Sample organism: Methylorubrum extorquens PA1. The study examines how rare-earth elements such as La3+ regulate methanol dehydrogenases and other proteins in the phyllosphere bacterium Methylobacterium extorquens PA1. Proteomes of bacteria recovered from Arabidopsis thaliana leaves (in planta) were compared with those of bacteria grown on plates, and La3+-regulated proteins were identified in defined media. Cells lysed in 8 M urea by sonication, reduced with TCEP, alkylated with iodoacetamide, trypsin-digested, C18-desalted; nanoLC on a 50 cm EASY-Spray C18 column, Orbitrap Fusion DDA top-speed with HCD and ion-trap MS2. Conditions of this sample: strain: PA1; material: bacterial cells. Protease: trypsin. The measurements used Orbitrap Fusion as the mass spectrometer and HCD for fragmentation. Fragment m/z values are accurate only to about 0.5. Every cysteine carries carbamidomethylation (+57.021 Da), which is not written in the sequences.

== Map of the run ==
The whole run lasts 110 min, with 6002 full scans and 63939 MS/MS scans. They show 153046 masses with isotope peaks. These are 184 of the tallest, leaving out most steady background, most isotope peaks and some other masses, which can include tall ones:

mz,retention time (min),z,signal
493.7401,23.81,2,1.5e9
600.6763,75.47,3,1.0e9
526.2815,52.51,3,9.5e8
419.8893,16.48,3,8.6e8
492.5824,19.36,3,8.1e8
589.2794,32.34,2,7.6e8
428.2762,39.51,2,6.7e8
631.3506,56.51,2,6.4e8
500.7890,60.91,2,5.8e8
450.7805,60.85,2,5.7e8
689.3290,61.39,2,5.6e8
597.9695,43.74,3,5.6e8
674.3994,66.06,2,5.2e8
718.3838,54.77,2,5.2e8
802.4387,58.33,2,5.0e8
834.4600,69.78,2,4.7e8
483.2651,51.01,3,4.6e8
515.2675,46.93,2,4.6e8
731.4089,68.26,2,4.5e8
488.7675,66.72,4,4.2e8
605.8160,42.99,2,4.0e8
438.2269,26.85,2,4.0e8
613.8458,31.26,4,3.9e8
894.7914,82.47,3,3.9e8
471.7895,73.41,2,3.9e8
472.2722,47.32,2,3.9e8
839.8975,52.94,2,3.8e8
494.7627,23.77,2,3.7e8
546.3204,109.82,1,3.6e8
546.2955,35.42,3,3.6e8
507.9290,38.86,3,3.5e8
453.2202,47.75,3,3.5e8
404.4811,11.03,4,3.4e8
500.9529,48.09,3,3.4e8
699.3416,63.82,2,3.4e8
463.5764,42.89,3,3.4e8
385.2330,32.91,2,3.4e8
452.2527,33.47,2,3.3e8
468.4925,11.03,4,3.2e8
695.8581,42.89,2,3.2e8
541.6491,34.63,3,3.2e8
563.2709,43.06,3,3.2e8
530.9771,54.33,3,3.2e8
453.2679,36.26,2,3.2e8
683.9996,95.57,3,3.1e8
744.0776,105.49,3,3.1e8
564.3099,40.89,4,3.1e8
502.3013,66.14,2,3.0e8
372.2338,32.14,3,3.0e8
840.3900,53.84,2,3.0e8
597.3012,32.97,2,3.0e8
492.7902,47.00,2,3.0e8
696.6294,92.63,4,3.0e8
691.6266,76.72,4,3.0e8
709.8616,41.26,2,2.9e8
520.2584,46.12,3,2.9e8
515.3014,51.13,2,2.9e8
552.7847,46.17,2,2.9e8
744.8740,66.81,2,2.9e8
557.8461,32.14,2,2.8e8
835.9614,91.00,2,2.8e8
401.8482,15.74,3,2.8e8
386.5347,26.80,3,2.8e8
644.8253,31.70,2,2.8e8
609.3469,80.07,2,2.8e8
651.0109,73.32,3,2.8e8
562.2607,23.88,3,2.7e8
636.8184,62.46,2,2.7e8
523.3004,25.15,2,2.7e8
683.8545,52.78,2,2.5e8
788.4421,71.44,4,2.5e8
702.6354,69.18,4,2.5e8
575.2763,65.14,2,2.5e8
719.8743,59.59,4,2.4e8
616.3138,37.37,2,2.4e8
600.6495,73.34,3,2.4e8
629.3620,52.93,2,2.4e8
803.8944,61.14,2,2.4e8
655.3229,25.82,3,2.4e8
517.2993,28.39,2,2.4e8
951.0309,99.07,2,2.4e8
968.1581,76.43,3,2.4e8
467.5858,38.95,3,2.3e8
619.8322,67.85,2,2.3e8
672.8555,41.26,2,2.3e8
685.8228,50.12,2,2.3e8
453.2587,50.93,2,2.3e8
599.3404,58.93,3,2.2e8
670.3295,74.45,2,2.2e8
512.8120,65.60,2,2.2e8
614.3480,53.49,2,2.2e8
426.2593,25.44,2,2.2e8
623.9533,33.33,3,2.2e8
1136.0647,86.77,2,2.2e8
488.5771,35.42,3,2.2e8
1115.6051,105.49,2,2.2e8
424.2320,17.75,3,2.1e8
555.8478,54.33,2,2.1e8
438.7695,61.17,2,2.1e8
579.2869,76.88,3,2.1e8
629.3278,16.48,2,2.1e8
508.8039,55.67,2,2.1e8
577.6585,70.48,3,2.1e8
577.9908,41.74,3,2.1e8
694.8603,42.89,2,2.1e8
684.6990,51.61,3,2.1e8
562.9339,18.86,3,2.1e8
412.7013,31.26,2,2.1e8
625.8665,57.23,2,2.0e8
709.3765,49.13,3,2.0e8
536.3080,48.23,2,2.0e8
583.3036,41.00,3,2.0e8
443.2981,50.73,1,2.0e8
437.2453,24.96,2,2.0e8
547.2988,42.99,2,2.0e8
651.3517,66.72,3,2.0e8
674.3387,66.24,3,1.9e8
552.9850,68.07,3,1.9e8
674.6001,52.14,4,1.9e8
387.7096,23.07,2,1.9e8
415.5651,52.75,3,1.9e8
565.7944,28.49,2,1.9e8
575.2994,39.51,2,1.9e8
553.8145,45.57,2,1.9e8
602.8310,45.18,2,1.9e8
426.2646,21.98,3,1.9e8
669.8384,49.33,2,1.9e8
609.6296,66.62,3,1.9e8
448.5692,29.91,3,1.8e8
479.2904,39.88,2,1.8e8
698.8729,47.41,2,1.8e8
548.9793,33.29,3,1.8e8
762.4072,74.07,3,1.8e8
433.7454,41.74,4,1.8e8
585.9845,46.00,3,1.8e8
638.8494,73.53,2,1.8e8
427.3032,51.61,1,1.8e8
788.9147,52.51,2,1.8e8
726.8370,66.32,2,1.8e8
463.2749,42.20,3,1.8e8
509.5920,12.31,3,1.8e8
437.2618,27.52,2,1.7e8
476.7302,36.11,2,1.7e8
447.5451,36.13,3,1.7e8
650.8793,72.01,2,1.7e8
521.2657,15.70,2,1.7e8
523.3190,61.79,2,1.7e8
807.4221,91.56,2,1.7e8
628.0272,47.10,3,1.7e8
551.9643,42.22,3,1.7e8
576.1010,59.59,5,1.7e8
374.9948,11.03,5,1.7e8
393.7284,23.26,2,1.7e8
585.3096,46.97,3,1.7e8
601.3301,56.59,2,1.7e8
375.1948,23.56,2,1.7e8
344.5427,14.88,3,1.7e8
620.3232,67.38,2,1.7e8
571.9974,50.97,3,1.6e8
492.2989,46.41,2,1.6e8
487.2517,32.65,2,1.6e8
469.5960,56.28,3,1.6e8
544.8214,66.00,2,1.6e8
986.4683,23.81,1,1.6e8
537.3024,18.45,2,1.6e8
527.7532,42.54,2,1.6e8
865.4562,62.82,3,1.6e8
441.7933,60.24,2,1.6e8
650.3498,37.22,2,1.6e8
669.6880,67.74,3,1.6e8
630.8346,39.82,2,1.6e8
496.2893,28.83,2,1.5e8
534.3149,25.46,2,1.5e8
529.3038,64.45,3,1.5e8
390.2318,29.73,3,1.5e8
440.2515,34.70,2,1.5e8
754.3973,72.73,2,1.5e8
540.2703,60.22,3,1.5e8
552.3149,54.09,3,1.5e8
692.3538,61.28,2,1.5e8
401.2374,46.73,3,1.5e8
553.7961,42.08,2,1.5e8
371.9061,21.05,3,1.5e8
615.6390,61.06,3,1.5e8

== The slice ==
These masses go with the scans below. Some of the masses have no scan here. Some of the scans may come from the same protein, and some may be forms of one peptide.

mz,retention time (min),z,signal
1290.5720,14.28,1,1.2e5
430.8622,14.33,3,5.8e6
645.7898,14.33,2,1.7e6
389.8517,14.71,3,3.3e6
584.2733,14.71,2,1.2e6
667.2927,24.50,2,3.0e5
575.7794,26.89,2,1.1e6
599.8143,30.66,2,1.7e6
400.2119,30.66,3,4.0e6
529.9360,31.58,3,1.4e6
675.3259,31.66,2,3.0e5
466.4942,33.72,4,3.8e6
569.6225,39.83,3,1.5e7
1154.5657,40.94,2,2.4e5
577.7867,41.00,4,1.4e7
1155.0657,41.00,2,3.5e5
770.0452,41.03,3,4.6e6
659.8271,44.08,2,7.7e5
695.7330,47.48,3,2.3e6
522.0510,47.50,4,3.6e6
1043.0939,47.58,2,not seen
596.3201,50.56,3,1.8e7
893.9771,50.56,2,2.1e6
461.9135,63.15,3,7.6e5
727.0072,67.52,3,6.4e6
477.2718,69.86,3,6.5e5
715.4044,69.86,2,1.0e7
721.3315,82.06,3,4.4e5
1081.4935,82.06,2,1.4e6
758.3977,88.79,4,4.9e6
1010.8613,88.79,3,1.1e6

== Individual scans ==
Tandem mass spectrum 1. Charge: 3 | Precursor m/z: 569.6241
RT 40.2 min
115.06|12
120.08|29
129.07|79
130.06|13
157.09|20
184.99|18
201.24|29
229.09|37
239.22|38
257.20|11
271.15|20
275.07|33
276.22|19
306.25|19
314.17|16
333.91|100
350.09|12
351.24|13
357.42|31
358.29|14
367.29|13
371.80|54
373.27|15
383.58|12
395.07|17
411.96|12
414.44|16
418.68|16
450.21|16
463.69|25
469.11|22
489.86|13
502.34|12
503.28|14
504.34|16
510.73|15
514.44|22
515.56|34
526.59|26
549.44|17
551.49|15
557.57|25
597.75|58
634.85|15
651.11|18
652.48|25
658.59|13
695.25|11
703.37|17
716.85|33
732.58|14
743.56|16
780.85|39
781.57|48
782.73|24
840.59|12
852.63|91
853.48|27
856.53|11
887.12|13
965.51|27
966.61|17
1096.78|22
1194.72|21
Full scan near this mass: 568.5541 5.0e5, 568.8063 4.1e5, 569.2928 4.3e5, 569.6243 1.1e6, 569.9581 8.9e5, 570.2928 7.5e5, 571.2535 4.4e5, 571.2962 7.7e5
Labelled peaks:
y8+ 852.63
y11++ 597.75
b6++ 371.80
y7+ 781.57
y14++ or b14++ 780.85
y3+ 275.07
y2-NH3+ 201.24
y9+ 965.51
y8+ 13C 853.48
y6+ 652.48
y7+ 13C 782.73
y10+ 1096.78
b4+ 514.44
b5++ 306.25
y9+ 13C 966.61
y5+ 551.49
y3-H2O+ 257.20
Proposed sequence: FKTHPMIAETFEGAK (prob. 0.99)

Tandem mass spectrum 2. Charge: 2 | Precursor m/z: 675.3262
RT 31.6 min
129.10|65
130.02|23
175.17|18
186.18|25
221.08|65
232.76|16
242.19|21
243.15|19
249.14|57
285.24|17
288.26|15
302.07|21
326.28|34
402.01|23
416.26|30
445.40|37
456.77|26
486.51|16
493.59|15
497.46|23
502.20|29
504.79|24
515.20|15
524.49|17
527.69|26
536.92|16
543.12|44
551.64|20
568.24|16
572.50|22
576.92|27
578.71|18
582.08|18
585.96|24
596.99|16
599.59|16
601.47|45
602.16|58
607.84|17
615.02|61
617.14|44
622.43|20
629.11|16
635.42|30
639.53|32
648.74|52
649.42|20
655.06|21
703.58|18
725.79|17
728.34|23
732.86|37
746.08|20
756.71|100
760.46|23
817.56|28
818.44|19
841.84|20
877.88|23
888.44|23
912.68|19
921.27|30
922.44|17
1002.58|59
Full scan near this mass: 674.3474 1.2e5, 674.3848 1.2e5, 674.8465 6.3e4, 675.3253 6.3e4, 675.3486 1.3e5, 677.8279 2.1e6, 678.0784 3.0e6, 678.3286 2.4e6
Labelled peaks:
a2+ 221.08
y11+ 1002.58
b2+ 249.14
y5+ 445.40
y9+ 817.56
y8+ 760.46
y10+ or b9-NH3+ 888.44
b6-H2O+ 572.50
y12++ 551.64
y9+ 13C 818.44
y7+ 703.58
Proposed sequence: TFVNAGGEEARGAA (prob. 0.90)

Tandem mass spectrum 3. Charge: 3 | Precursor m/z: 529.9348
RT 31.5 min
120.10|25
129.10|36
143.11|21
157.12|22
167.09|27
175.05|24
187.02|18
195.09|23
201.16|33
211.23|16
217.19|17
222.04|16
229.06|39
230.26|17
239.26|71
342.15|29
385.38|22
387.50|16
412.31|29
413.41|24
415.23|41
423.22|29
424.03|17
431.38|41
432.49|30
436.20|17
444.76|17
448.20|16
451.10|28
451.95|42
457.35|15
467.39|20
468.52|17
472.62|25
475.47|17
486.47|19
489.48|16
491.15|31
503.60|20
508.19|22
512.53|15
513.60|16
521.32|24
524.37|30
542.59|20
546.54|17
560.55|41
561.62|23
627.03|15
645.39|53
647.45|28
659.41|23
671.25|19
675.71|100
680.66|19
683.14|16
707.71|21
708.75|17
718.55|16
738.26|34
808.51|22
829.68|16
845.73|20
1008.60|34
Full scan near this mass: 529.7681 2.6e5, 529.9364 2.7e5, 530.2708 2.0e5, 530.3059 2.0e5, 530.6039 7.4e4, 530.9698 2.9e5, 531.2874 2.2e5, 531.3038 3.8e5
Labelled peaks:
y12++ 675.71
b2+ 239.26
y5+ 560.55
y4+ 431.38
y9+ 1008.60
p-H2O+++ 524.37
imm. F 120.10
y1+ 175.05
y1-H2O+ 157.12
y7+ 808.51
b13++ or y6+ 707.71
b4+ 467.39
a2+ 211.23
y11++ 627.03
Proposed sequence: THPMIAETFEGAKR (prob. 0.99)

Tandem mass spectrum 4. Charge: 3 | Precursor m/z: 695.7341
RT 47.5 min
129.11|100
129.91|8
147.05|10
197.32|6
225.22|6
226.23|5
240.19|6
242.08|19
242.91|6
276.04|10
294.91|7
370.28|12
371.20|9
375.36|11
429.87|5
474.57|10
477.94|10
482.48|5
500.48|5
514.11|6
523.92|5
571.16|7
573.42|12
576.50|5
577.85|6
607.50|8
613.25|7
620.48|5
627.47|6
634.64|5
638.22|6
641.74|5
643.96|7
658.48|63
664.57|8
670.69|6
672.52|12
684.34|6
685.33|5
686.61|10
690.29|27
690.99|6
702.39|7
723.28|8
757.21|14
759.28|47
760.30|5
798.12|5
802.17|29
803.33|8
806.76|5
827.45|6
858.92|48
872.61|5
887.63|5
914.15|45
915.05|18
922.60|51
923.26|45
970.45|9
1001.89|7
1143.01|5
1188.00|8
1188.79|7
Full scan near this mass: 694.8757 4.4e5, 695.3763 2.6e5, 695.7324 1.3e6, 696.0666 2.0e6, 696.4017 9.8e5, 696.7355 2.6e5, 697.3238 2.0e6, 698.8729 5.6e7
Labelled peaks:
y1-H2O+ 129.11
y12++ 658.48
y17++ 922.60
y16++ 858.92
y7+ 759.28
y15++ 802.17
b2+ or b4++ 242.08
b14++ 757.21
b3+ 370.28
y5+ 573.42
y6+ 672.52
y3+ 375.36
y1+ 147.05
y2+ 276.04
y4+ 474.57
b18++ 970.45
b11++ 607.50
y13++ 723.28
b2-NH3+ 225.22
b15++ 806.76
y8+ 872.61
y7+ 13C 760.30
Proposed sequence: LKQLSAEKGEELSVVVVEK (prob. 0.99)

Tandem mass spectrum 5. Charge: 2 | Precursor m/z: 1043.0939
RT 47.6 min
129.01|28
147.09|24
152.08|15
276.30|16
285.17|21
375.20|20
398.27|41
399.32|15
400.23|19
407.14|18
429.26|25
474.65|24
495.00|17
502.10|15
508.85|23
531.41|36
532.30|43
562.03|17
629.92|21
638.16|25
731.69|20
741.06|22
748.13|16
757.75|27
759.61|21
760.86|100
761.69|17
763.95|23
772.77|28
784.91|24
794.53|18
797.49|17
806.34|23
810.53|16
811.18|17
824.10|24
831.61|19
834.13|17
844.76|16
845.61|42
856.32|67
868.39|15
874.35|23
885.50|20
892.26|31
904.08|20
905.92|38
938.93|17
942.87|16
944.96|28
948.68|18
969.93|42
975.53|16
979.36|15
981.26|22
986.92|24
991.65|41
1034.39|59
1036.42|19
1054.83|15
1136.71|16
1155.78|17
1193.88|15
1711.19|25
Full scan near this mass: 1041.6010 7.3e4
Same neutral mass as scan 4, in a different charge state and at about the same time. The peaks in common include that scan's y1+, y2+, y3+, y4+ and y7+.
Labelled peaks:
b16++ 856.32
p-H2O++ 1034.39
b17++ 905.92
b16+ 1711.19
y1+ 147.09
y18++ 986.92
y4+ 474.65
y7+ 759.61
y3+ 375.20
y2+ 276.30
Proposed sequence: LKQLSAEKGEELSVVVVEK (prob. 0.90)

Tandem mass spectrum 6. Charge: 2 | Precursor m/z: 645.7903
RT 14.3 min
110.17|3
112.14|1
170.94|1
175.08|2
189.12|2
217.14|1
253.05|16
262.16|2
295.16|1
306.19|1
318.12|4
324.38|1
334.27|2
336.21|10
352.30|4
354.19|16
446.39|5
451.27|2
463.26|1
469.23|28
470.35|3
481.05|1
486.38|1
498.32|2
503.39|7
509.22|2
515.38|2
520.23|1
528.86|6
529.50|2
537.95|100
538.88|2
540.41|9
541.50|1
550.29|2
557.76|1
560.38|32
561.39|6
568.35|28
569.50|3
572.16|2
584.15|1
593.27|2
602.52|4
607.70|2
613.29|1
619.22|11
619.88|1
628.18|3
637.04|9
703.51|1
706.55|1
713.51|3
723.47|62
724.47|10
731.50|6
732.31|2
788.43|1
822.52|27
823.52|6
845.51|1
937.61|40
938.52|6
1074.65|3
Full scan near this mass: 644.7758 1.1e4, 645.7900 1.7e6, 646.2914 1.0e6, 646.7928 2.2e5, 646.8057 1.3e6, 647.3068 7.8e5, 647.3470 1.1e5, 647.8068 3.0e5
Labelled peaks:
y10++ 537.95
y7+ 723.47
y9+ 937.61
y6+ 560.38
b4+ 469.23
b5+ 568.35
y8+ 822.52
b3+ 354.19
b3-H2O+ 336.21
y7+ 13C 724.47
a5+ 540.41
p-H2O++ 637.04
y5+ 503.39
y8+ 13C 823.52
b6+ 731.50
y6+ 13C 561.39
y9+ 13C 938.52
y10-H2O++ 528.86
y4+ 446.39
y11++ 602.52
y10+ 1074.65
b6-H2O+ 713.51
imm. H 110.17
b4+ 13C 470.35
b5+ 13C 569.50
a2+ 189.12
b5-H2O+ 550.29
b10++ 515.38
b6+ 13C 732.31
b7+ 788.43
Proposed sequence: SEHDVYGGPSSR (prob. 0.99)

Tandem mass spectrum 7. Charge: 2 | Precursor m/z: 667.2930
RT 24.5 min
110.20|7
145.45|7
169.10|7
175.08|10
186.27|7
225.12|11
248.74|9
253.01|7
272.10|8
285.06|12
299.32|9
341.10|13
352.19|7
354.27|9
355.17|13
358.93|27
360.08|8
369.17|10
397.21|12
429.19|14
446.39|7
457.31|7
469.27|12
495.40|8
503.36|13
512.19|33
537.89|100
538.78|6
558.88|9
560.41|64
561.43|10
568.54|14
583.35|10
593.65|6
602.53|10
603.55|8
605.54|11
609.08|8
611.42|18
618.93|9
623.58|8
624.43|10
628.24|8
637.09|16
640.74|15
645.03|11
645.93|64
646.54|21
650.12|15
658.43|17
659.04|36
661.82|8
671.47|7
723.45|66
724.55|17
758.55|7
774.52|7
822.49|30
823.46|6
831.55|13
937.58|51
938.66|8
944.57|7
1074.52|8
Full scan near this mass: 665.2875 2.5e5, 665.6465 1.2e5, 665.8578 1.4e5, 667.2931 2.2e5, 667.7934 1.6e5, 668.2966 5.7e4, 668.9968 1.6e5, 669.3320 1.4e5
Compared with scan 6, this peptide measures about 43.01 Da heavier. Recurring here: that scan's y5+, y6+, y7+, y8+, y9+, y10+, y10++ and y11++. Shifted by that mass: scan 6's b3+ to 397.21, b4+ to 512.19, b5+ to 611.42, b6+ to 774.52, b7+ to 831.55.
Labelled peaks:
y10++ 537.89
y7+ 723.45
y6+ 560.41
y9+ 937.58
b4+ 512.19
y8+ 822.49
b5+ 611.42
y7+ 13C 724.55
p-H2O++ 658.43
b7+ 831.55
y5+ 503.36
b3+ 397.21
y9++ 469.27
a3+ 369.17
a5+ 583.35
y6+ 13C 561.43
y1+ 175.08
y11++ 602.53
y9+ 13C 938.66
y10+ 1074.52
b6+ 774.52
y4+ 446.39
imm. H 110.20
y8+ 13C 823.46
Proposed sequence: [+43.0058]-SEHDVYGGPSSR (prob. 0.85); else something else (prob. 0.15)

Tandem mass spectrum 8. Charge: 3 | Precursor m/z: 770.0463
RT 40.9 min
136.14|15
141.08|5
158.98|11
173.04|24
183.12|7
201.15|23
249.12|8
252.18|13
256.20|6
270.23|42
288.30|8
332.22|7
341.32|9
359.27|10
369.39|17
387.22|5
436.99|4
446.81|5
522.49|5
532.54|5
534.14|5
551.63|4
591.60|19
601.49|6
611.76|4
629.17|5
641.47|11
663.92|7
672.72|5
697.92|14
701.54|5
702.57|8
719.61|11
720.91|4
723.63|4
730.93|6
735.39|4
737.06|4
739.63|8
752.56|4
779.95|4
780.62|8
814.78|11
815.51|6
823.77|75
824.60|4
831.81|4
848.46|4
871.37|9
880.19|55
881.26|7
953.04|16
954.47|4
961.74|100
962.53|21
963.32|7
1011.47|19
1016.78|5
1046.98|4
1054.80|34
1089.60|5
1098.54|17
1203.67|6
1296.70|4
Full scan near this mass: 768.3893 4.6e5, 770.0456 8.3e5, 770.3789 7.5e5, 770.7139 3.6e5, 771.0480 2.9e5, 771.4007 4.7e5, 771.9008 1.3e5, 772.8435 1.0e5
Labelled peaks:
y16++ 961.74
y14++ 823.77
y15++ 880.19
b3-H2O+ 270.23
y18++ 1054.80
b2+ 201.15
y17++ 1011.47
y5+ 591.60
b4-H2O+ 369.39
imm. Y 136.14
y16+++ 641.47
y6+ 719.61
y14-H2O++ 814.78
y15-H2O++ or y15-NH3++ 871.37
y6-NH3+ 702.57
b3+ 288.30
y6-H2O+ 701.54
y11++ 672.72
b4+ 387.22
y13++ 779.95
Proposed sequence: LSSVYLSNTNHEEDQPPHLK (prob. 0.99)

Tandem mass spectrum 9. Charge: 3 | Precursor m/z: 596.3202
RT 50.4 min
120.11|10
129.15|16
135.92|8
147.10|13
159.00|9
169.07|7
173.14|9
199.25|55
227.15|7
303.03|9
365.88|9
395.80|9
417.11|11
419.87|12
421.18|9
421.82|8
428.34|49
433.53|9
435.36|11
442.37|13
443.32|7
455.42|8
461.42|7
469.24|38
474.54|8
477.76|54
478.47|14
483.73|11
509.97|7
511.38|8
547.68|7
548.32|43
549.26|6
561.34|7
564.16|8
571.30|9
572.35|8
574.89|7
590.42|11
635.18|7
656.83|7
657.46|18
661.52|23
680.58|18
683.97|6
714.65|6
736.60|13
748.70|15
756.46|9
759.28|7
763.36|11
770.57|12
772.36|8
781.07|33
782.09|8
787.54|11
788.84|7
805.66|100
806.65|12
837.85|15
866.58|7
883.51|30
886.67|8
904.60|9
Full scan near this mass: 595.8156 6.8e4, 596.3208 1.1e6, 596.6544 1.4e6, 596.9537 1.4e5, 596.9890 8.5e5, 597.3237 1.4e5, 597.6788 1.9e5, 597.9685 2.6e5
Labelled peaks:
y8+ 805.66
a2+ 199.25
b4+ 428.34
y5+ 548.32
y15++ 781.07
b8+ 883.51
y6+ 661.52
y13++ 680.58
y1-H2O+ 129.15
y7+ 748.70
y16++ 837.85
b8++ 442.37
b7+ 736.60
y1+ 147.10
y8+ 13C 806.65
p-H2O+++ 590.42
imm. F 120.11
b8-H2O++ 433.53
y9+ 904.60
b10-H2O++ 511.38
b11++ 564.16
b2+ 227.15
y4+ 461.42
b8-NH3+ 866.58
y5+ 13C 549.26
Proposed sequence: LLSNHGNFVGSLSNTVK (prob. 0.99)

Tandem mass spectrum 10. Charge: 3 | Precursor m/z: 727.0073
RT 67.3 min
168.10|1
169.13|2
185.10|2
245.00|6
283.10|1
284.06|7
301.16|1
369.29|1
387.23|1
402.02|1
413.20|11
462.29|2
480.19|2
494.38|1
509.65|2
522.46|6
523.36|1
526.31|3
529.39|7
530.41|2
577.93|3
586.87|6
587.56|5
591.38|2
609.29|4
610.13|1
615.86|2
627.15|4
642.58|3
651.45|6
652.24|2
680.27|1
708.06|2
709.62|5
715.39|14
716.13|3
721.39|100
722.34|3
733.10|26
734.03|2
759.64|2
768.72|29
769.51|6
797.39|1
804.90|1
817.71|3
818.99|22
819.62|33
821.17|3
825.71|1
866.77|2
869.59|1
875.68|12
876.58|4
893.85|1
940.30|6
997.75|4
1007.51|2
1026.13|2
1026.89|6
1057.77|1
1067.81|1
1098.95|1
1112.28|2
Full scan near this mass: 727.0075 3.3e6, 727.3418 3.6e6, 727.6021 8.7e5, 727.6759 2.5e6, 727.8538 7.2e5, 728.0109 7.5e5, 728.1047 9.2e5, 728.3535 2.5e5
Labelled peaks:
p-H2O+++ 721.39
y13++ or b13++ 768.72
y12++ 733.10
y14++ 818.99
b7+ 715.39
y15++ 875.68
b4-NH3+ 413.20
y5+ 529.39
b3-NH3+ 284.06
y10++ 586.87
y9++ 522.46
y11++ 651.45
y16++ 940.30
y17++ 997.75
b5-NH3+ 526.31
y5+ 13C 530.41
Proposed sequence: QGDELTAYEEGWRDSPIGR (prob. 0.99)

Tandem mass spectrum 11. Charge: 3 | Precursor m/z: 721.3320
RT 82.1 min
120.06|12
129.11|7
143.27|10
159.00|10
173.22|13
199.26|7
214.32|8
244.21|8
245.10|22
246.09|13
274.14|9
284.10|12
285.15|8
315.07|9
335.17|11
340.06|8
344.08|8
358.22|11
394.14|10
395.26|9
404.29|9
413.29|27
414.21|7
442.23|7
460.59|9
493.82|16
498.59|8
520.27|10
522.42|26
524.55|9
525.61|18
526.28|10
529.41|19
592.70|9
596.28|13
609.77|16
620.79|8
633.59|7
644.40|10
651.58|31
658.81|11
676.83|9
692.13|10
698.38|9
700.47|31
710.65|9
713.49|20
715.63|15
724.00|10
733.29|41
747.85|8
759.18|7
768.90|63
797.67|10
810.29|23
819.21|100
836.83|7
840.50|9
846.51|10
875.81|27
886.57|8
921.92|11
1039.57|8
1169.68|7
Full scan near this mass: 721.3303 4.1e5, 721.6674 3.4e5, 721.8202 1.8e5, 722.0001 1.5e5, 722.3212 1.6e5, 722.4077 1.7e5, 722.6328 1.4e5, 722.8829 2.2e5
Relative to scan 10, the neutral mass is about 17.03 Da lighter. Shared peaks include scan 10's y5+, y9++, y11++, y12++, y14++ and y15++. Shifted by that mass: that scan's b7+ to 698.38.
Labelled peaks:
y14++ 819.21
y12++ 733.29
y11++ 651.58
b4+ 413.29
y15++ 875.81
y9++ 522.42
y5+ 529.41
y8++ 493.82
p-H2O+++ 715.63
y3++ 173.22
b3+ 284.10
b5+ 526.28
imm. W 159.00
y6+ 644.40
b7+ 698.38
y2-H2O+ 214.32
b4+ 13C 414.21
y4+ 442.23
Proposed sequence: [-17.0265]-QGDELTAYEEGWRDSPIGR (prob. 0.99)

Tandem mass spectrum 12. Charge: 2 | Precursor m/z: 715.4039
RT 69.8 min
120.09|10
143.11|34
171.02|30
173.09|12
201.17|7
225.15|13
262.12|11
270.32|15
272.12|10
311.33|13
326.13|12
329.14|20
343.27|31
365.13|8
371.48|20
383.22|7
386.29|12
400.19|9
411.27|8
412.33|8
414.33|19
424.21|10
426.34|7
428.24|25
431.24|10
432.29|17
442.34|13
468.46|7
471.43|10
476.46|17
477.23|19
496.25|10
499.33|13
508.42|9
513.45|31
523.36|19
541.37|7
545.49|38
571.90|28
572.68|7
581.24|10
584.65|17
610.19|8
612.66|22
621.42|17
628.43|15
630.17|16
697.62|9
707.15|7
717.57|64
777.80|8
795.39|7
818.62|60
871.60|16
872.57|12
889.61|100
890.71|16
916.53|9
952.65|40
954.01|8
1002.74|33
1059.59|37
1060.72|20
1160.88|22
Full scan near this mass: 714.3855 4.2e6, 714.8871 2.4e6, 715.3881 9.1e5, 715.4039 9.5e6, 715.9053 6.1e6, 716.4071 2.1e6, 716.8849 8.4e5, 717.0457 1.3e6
Labelled peaks:
y9+ 889.61
y7+ 717.57
y8+ 818.62
y5+ 545.49
y11+ 1059.59
a2+ 143.11
y10+ 1002.74
a6+ 513.45
b2+ 171.02
b5+ 428.24
y12+ 1160.88
b7+ 612.66
b4+ 371.48
y11+ 13C 1060.72
y4-H2O+ 414.33
b6-H2O+ 523.36
y4+ 432.29
y9-H2O+ 871.60
y9+ 13C 890.71
b3+ 270.32
y2+ 262.12
y12++ 581.24
b6+ 541.37
Proposed sequence: GIVTGIATGDLGISR (prob. 0.99)

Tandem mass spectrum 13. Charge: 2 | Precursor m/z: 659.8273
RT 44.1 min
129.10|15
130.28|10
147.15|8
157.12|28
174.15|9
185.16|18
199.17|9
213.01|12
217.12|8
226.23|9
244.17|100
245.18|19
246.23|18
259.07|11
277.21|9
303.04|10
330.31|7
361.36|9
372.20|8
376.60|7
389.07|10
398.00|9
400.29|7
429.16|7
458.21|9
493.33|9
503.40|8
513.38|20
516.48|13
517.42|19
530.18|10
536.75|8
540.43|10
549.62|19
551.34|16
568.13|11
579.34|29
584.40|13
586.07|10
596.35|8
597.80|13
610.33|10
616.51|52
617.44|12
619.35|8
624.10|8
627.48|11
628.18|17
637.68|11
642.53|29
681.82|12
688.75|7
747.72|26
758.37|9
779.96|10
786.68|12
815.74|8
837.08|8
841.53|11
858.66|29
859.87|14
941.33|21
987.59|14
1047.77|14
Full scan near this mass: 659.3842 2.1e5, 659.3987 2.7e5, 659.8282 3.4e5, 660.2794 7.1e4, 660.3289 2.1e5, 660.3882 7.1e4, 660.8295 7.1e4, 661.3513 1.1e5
Labelled peaks:
y2+ 244.17
y8+ 858.66
a2+ 157.12
b2+ 185.16
y1-H2O+ 129.10
y9+ 987.59
y5-H2O+ 540.43
y2-H2O+ 226.23
y1+ 147.15
Proposed sequence: AIM[+15.9949]EGGWQSVPK (prob. 0.99)

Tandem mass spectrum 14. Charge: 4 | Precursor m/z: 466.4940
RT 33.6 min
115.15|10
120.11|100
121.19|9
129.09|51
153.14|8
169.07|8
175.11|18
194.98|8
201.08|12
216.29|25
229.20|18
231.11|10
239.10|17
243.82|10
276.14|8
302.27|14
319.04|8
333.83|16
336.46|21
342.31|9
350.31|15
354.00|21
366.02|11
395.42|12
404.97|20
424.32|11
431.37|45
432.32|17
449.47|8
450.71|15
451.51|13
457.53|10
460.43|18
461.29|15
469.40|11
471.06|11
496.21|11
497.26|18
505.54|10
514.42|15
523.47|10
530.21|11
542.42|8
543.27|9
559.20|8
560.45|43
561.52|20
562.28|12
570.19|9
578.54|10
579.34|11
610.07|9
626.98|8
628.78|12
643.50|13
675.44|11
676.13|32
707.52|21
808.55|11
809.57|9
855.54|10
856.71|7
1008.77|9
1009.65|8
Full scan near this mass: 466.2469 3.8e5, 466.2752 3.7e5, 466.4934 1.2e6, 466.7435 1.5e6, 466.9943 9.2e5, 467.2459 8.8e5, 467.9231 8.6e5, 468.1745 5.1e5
Relative to scan 1, this peptide measures about 156.10 Da heavier. The peaks in common include scan 1's b4+. Moved by the same mass, divided by the ion's charge: scan 1's y3+ to 431.37 (y4+ here), y5+ to 707.52 (y6+ here), y6+ to 808.55 (y7+ here), y8+ to 1008.77 (y9+ here), y11++ to 675.44 (y12++ here).
Labelled peaks:
imm. F 120.11
y4+ 431.37
y5+ 560.45
y4++ 216.29
y6+ 707.52
y7++ 404.97
y1+ 175.11
y4+ 13C 432.32
b4+ 514.42
b11-H2O++ 643.50
y12++ 675.44
y8++ 469.40
y7+ 808.55
b7+ 855.54
y9+ 1008.77
y5-H2O+ 542.42
y11++ 626.98
b2+ 276.14
Proposed sequence: FKTHPMIAETFEGAKR (prob. 0.99)

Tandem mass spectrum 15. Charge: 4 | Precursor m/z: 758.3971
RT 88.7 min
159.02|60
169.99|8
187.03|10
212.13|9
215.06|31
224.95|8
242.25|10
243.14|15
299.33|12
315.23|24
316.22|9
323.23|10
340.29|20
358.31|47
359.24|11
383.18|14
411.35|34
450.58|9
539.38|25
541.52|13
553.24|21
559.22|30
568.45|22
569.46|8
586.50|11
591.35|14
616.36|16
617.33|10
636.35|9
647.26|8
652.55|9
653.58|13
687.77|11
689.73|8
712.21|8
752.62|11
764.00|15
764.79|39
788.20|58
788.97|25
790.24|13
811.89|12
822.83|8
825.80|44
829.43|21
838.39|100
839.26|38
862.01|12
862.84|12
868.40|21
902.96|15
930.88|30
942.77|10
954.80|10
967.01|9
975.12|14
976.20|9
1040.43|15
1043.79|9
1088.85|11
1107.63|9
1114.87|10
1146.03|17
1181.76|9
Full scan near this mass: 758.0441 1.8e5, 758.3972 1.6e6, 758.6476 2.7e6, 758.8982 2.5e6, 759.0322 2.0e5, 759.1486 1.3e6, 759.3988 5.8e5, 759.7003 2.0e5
Labelled peaks:
b7+ or y15++ 838.39
imm. W 159.02
y21+++ 788.20
y3+ 358.31
y22+++ 825.80
a2+ 215.06
y15+++ 559.22
b4-H2O+ 539.38
y5+ 568.45
y23+++ 868.40
y3-H2O+ 340.29
y20++ 1146.03
y18++ 1040.43
y16++ 902.96
b2+ 243.14
b15++ 862.01
y3+ 13C 359.24
y5+ 13C 569.46
Proposed sequence: ELWQLAPNKFEPGLVQHTMGWPLPNK (prob. 0.99)

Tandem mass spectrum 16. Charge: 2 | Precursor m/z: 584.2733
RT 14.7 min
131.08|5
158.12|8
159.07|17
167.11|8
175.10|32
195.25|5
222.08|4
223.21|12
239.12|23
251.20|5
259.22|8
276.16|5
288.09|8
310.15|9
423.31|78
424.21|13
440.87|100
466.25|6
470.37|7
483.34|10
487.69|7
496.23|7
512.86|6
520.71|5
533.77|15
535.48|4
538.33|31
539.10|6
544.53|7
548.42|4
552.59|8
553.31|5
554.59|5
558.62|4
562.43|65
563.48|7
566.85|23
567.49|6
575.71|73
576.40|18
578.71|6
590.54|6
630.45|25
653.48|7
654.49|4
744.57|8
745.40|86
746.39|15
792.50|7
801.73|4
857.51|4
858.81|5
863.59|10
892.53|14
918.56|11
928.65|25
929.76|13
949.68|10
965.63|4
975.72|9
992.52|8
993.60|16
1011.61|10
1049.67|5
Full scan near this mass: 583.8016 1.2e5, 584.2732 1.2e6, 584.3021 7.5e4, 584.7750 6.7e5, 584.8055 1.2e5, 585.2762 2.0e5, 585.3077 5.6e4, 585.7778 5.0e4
Labelled peaks:
y7++ 440.87
b7+ 745.40
y3+ 423.31
p-H2O++ 575.71
y1+ 175.10
y4+ 538.33
b6+ 630.45
b2+ 159.07
b9+ 993.60
y9++ 533.77
b7+ 13C 746.39
b8+ 892.53
y3+ 13C 424.21
y2-NH3+ 259.22
b3+ 288.09
y1-NH3+ 158.12
y8-NH3+ 992.52
y5+ 653.48
y6-NH3+ 792.50
y2+ 276.16
a2+ 131.08
y9-NH3+ 1049.67
y5+ 13C 654.49
Proposed sequence: TGEARDDFTR (prob. 0.99)

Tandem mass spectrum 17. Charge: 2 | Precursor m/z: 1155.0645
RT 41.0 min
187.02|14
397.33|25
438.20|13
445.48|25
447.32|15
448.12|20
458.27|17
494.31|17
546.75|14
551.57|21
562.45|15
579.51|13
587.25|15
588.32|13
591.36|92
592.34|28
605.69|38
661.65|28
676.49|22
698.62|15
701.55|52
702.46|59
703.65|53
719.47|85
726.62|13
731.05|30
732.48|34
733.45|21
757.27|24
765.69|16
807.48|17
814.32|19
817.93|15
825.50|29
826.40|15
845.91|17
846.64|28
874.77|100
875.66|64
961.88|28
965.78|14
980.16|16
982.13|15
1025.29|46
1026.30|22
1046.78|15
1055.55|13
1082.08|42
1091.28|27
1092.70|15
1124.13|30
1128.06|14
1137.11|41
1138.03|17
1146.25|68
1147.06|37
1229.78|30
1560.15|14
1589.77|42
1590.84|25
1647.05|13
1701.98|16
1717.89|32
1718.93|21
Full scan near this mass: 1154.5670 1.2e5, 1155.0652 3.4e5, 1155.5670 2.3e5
Labelled peaks:
y5+ 591.36
y6+ 719.47
p-H2O++ 1146.25
y6-NH3+ 702.46
y6-H2O+ 701.55
b19++ 1082.08
b7-H2O+ 732.48
y10+ 1229.78
y16++ 961.88
b8-H2O+ 846.64
y5+ 13C 592.34
y3+ 397.33
y4+ 494.31
y9+ 1092.70
b9+ 965.78
Proposed sequence: LSSVYLSNTN[+0.9840]HEEDQPPHLK (prob. 0.45); else LSSVYLSNTNHEEDQPPHLK at M+1 (prob. 0.30); else LSSVYLSN[+0.9840]TNHEEDQPPHLK (prob. 0.10)
Deamidation and a 13C precursor both add about 1 Da.

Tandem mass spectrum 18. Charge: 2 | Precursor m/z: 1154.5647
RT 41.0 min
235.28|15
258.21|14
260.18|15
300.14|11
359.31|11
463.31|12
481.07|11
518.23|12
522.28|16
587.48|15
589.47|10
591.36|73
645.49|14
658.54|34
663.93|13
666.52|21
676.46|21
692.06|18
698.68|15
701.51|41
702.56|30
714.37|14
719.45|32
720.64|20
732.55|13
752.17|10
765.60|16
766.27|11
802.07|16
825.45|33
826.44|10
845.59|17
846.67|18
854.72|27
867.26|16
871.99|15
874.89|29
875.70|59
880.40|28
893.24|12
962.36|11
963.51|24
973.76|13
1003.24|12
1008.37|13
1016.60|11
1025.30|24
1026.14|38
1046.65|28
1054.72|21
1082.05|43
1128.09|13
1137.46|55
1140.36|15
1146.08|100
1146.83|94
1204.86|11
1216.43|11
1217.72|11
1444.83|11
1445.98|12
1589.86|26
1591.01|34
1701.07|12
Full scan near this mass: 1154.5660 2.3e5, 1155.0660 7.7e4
The same neutral mass as scan 8, at another charge and at about the same time. Recurring here: scan 8's y5+, y6+ and y18++.
Labelled peaks:
y5+ 591.36
y6-H2O+ 701.51
y6+ 719.45
b14+ 1589.86
y8+ 963.51
y18++ 1054.72
a5+ 522.28
y2+ or a3+ 260.18
b6-H2O+ 645.49
b7-H2O+ 732.55
y12+ 13C 1445.98
a4+ 359.31
y12+ 1444.83
b11+ 1216.43
Proposed sequence: LSSVYLSNTNHEEDQPPHLK (prob. 0.90)

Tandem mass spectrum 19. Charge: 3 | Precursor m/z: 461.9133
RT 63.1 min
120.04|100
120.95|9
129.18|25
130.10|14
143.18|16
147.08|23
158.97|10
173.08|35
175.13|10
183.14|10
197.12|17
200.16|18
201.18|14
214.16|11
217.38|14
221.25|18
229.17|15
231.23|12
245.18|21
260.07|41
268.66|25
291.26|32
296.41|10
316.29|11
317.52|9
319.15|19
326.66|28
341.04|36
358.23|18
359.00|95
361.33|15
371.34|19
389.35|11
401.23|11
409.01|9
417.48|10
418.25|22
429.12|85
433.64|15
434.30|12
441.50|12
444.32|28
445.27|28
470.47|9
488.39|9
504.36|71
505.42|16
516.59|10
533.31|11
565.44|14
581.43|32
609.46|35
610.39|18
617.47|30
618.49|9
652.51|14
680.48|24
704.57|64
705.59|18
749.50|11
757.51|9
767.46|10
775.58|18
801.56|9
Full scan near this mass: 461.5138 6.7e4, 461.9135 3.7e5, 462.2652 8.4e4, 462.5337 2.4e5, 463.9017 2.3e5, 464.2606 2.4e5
Labelled peaks:
imm. F 120.04
y4+ 504.36
y6+ 704.57
b6++ 341.04
b5+ 609.46
a5+ 581.43
y5+ 617.47
b4-H2O+ 444.32
y1-H2O+ 129.18
b6+ 680.48
y1+ 147.08
y3-H2O+ 371.34
b5+ 13C 610.39
y7+ 775.58
y6+ 13C 705.59
y4+ 13C 505.42
b3+ 361.33
b7-H2O+ 749.50
b2+ 214.16
y3+ 389.35
b7+ 767.46
y5+ 13C 618.49
Proposed sequence: GRFTFASLDELK (prob. 0.99)

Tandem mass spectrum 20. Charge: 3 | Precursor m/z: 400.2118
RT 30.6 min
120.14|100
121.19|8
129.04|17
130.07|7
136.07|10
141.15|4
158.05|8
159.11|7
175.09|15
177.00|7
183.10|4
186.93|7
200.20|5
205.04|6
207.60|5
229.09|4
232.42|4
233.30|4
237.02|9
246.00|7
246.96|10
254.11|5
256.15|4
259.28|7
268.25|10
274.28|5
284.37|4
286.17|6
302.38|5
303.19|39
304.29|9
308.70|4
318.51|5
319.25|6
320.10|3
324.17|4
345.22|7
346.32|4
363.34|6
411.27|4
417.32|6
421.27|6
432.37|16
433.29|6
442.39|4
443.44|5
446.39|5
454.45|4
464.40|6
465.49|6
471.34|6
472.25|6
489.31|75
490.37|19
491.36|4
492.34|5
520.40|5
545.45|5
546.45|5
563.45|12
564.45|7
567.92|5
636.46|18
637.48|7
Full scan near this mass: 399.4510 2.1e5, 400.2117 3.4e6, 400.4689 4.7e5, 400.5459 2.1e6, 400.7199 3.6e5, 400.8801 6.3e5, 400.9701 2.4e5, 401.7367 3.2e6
Labelled peaks:
imm. F 120.14
y5+ 489.31
y3+ 303.19
y5+ 13C 490.37
y6+ 636.46
y4+ 432.37
y1+ 175.09
b5+ 563.45
imm. Y 136.07
y1-NH3+ 158.05
y6+ 13C 637.48
b3+ 363.34
b4+ 464.40
y4+ 13C 433.29
b2+ 200.20
Proposed sequence: AKYTVFGEGAR (prob. 0.99)

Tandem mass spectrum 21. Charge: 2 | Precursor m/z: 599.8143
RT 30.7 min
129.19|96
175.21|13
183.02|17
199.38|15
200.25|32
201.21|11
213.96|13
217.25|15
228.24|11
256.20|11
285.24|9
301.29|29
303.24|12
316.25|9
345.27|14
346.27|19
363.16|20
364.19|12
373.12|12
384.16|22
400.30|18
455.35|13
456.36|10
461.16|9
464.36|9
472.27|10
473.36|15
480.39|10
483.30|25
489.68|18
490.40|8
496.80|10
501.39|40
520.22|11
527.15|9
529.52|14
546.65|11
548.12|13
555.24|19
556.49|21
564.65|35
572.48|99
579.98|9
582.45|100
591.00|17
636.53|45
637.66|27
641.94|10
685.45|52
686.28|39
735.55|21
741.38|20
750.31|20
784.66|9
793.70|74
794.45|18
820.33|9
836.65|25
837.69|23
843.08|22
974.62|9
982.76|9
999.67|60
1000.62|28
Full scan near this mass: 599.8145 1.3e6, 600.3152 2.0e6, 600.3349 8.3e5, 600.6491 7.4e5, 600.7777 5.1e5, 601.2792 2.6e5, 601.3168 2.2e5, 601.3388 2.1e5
Same neutral mass as scan 20, in a different charge state and at about the same time. The peaks in common include that scan's b2+, b3+, b4+, y1+, y3+ and y6+.
Labelled peaks:
y9+ 999.67
y6+ 636.53
y10++ 564.65
b2+ 200.25
y9+ 13C 1000.62
y8+ 836.65
y7+ 735.55
b3+ 363.16
b3-NH3+ 346.27
p-H2O++ 591.00
b3-H2O+ 345.27
y1+ 175.21
y3+ 303.24
y2-H2O+ 228.24
b4+ 464.36
y3-H2O+ 285.24
Proposed sequence: AKYTVFGEGAR (prob. 0.99)

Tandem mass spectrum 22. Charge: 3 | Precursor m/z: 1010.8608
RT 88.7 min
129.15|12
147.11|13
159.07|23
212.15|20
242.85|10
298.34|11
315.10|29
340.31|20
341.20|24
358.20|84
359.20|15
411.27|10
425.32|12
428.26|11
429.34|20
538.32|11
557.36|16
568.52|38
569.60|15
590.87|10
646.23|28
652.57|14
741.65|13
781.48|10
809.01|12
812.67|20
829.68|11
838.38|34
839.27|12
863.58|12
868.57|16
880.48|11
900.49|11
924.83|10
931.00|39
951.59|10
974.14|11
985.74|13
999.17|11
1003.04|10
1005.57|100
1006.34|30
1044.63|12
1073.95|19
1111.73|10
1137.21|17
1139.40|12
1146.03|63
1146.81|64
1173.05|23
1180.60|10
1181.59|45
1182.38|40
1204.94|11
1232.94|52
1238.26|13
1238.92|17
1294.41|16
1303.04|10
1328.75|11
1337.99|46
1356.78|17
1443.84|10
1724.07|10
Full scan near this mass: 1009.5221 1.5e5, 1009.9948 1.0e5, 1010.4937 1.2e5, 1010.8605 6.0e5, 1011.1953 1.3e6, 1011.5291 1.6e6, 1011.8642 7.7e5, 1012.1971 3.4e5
The same neutral mass as scan 15, at another charge and at about the same time. Recurring here: scan 15's y3+, y5+, y20++ and y23+++.
Labelled peaks:
y3+ 358.20
y20++ 1146.03
y21++ 1181.59
y5+ 568.52
b7+ or y15++ 838.38
y3-NH3+ 341.20
imm. W 159.07
b3+ 429.34
y3-H2O+ 340.31
b14++ 812.67
b11+ 1356.78
y23+++ 868.57
b4+ 557.36
y5+ 13C 569.60
y3+ 13C 359.20
b6+ 741.65
y1+ 147.11
b17-H2O++ 985.74
b20++ 1139.40
y1-H2O+ 129.15
y10+ 1180.60
b3-H2O+ 411.27
y10++ 590.87
Proposed sequence: ELWQLAPNKFEPGLVQHTMGWPLPNK (prob. 0.99)

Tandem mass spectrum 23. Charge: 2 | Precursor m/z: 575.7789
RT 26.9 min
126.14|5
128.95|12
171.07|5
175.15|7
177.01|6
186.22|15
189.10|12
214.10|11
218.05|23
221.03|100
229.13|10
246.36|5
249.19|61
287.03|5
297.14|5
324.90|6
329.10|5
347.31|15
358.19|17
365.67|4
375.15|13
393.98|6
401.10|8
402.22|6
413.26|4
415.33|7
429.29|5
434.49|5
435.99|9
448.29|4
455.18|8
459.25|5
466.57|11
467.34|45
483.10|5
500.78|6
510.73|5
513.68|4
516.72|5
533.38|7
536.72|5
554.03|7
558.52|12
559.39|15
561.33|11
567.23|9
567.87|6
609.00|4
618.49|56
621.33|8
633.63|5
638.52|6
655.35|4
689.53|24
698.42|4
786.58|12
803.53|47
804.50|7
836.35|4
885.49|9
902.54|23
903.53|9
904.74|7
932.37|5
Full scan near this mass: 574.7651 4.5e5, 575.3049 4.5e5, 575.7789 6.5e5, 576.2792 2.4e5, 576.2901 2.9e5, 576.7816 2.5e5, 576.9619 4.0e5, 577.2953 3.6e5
Against scan 2, this peptide measures about 199.09 Da lighter. Recurring here: that scan's b2+. Moved by the same mass: scan 2's y5+ to 246.36 (y2+ here), y8+ to 561.33 (y5+ here), y9+ to 618.49 (y6+ here), y11+ to 803.53 (y8+ here).
Labelled peaks:
a2+ 221.03
b2+ 249.19
y6+ 618.49
y8+ 803.53
y7+ 689.53
y9+ 902.54
y3-NH3+ 358.19
y3+ 375.15
y5+ 561.33
y2-NH3+ 229.13
y9+ 13C 903.53
y9-NH3+ 885.49
y1+ 175.15
y8+ 13C 804.50
b5+ 533.38
y2+ 246.36
Proposed sequence: TFVNAGGEEAR (prob. 0.99)

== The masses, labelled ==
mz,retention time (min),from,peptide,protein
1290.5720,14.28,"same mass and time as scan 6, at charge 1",SEHDVYGGPSSR,Electron transfer flavoprotein-ubiquinone oxidoreductase (A0A1S1P1S6)
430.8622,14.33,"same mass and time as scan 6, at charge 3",SEHDVYGGPSSR,Electron transfer flavoprotein-ubiquinone oxidoreductase (A0A1S1P1S6)
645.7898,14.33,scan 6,SEHDVYGGPSSR,Electron transfer flavoprotein-ubiquinone oxidoreductase (A0A1S1P1S6)
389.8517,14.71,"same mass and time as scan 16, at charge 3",TGEARDDFTR,Electron transfer flavoprotein-ubiquinone oxidoreductase (A0A1S1P1S6)
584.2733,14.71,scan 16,TGEARDDFTR,Electron transfer flavoprotein-ubiquinone oxidoreductase (A0A1S1P1S6)
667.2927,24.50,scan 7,[+43.0058]-SEHDVYGGPSSR,Electron transfer flavoprotein-ubiquinone oxidoreductase (A0A1S1P1S6)
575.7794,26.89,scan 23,TFVNAGGEEAR,Uncharacterized protein (A0AAX3WAZ2)
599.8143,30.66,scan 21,AKYTVFGEGAR,Electron transfer flavoprotein-ubiquinone oxidoreductase (A0A1S1P1S6)
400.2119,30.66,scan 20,AKYTVFGEGAR,Electron transfer flavoprotein-ubiquinone oxidoreductase (A0A1S1P1S6)
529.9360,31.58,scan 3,THPMIAETFEGAKR,Electron transfer flavoprotein-ubiquinone oxidoreductase (A0A1S1P1S6)
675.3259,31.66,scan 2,TFVNAGGEEARGAA,Uncharacterized protein (A0AAX3WAZ2)
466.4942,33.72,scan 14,FKTHPMIAETFEGAKR,Electron transfer flavoprotein-ubiquinone oxidoreductase (A0A1S1P1S6)
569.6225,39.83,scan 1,FKTHPMIAETFEGAK,Electron transfer flavoprotein-ubiquinone oxidoreductase (A0A1S1P1S6)
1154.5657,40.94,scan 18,LSSVYLSNTNHEEDQPPHLK,Electron transfer flavoprotein-ubiquinone oxidoreductase (A0A1S1P1S6)
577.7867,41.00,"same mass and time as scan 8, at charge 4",LSSVYLSNTNHEEDQPPHLK,Electron transfer flavoprotein-ubiquinone oxidoreductase (A0A1S1P1S6)
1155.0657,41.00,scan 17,LSSVYLSNTN[+0.9840]HEEDQPPHLK (uncertain),Electron transfer flavoprotein-ubiquinone oxidoreductase (A0A1S1P1S6)
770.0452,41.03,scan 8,LSSVYLSNTNHEEDQPPHLK,Electron transfer flavoprotein-ubiquinone oxidoreductase (A0A1S1P1S6)
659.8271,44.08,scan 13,AIM[+15.9949]EGGWQSVPK,Electron transfer flavoprotein-ubiquinone oxidoreductase (A0A1S1P1S6)
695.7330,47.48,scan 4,LKQLSAEKGEELSVVVVEK,Electron transfer flavoprotein-ubiquinone oxidoreductase (A0A1S1P1S6)
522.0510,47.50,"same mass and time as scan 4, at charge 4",LKQLSAEKGEELSVVVVEK,Electron transfer flavoprotein-ubiquinone oxidoreductase (A0A1S1P1S6)
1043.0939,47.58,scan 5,LKQLSAEKGEELSVVVVEK,Electron transfer flavoprotein-ubiquinone oxidoreductase (A0A1S1P1S6)
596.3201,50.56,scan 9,LLSNHGNFVGSLSNTVK,Electron transfer flavoprotein-ubiquinone oxidoreductase (A0A1S1P1S6)
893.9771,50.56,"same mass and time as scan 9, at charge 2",LLSNHGNFVGSLSNTVK,Electron transfer flavoprotein-ubiquinone oxidoreductase (A0A1S1P1S6)
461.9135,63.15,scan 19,GRFTFASLDELK,Uncharacterized protein (A0AAX3WAZ2)
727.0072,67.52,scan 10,QGDELTAYEEGWRDSPIGR,Electron transfer flavoprotein-ubiquinone oxidoreductase (A0A1S1P1S6)
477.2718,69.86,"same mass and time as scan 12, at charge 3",GIVTGIATGDLGISR,Electron transfer flavoprotein-ubiquinone oxidoreductase (A0A1S1P1S6)
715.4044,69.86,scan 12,GIVTGIATGDLGISR,Electron transfer flavoprotein-ubiquinone oxidoreductase (A0A1S1P1S6)
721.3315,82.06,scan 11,[-17.0265]-QGDELTAYEEGWRDSPIGR,Electron transfer flavoprotein-ubiquinone oxidoreductase (A0A1S1P1S6)
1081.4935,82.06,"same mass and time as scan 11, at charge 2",[-17.0265]-QGDELTAYEEGWRDSPIGR,Electron transfer flavoprotein-ubiquinone oxidoreductase (A0A1S1P1S6)
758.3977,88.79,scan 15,ELWQLAPNKFEPGLVQHTMGWPLPNK,Electron transfer flavoprotein-ubiquinone oxidoreductase (A0A1S1P1S6)
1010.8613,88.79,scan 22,ELWQLAPNKFEPGLVQHTMGWPLPNK,Electron transfer flavoprotein-ubiquinone oxidoreductase (A0A1S1P1S6)

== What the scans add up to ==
- Scans 1, 3, 4, 5, 6, 7, 8, 9, 10, 11, 12, 13, 14, 15, 16, 17, 18, 20, 21 and 22: 13 peptides of Electron transfer flavoprotein-ubiquinone oxidoreductase (BK022_17780, A0A1S1P1S6, Methylorubrum extorquens). These scans cover residues 29-47, 109-125, 153-177, 183-193, 221-246, 285-300, 307-318, 365-383, 458-477 and 487-498 of its 557 residues.
- Scans 2, 19 and 23: 3 peptides of Uncharacterized protein (KEC54_18175, A0AAX3WAZ2, Methylorubrum extorquens). These scans cover residues 303-328 of its 328 residues.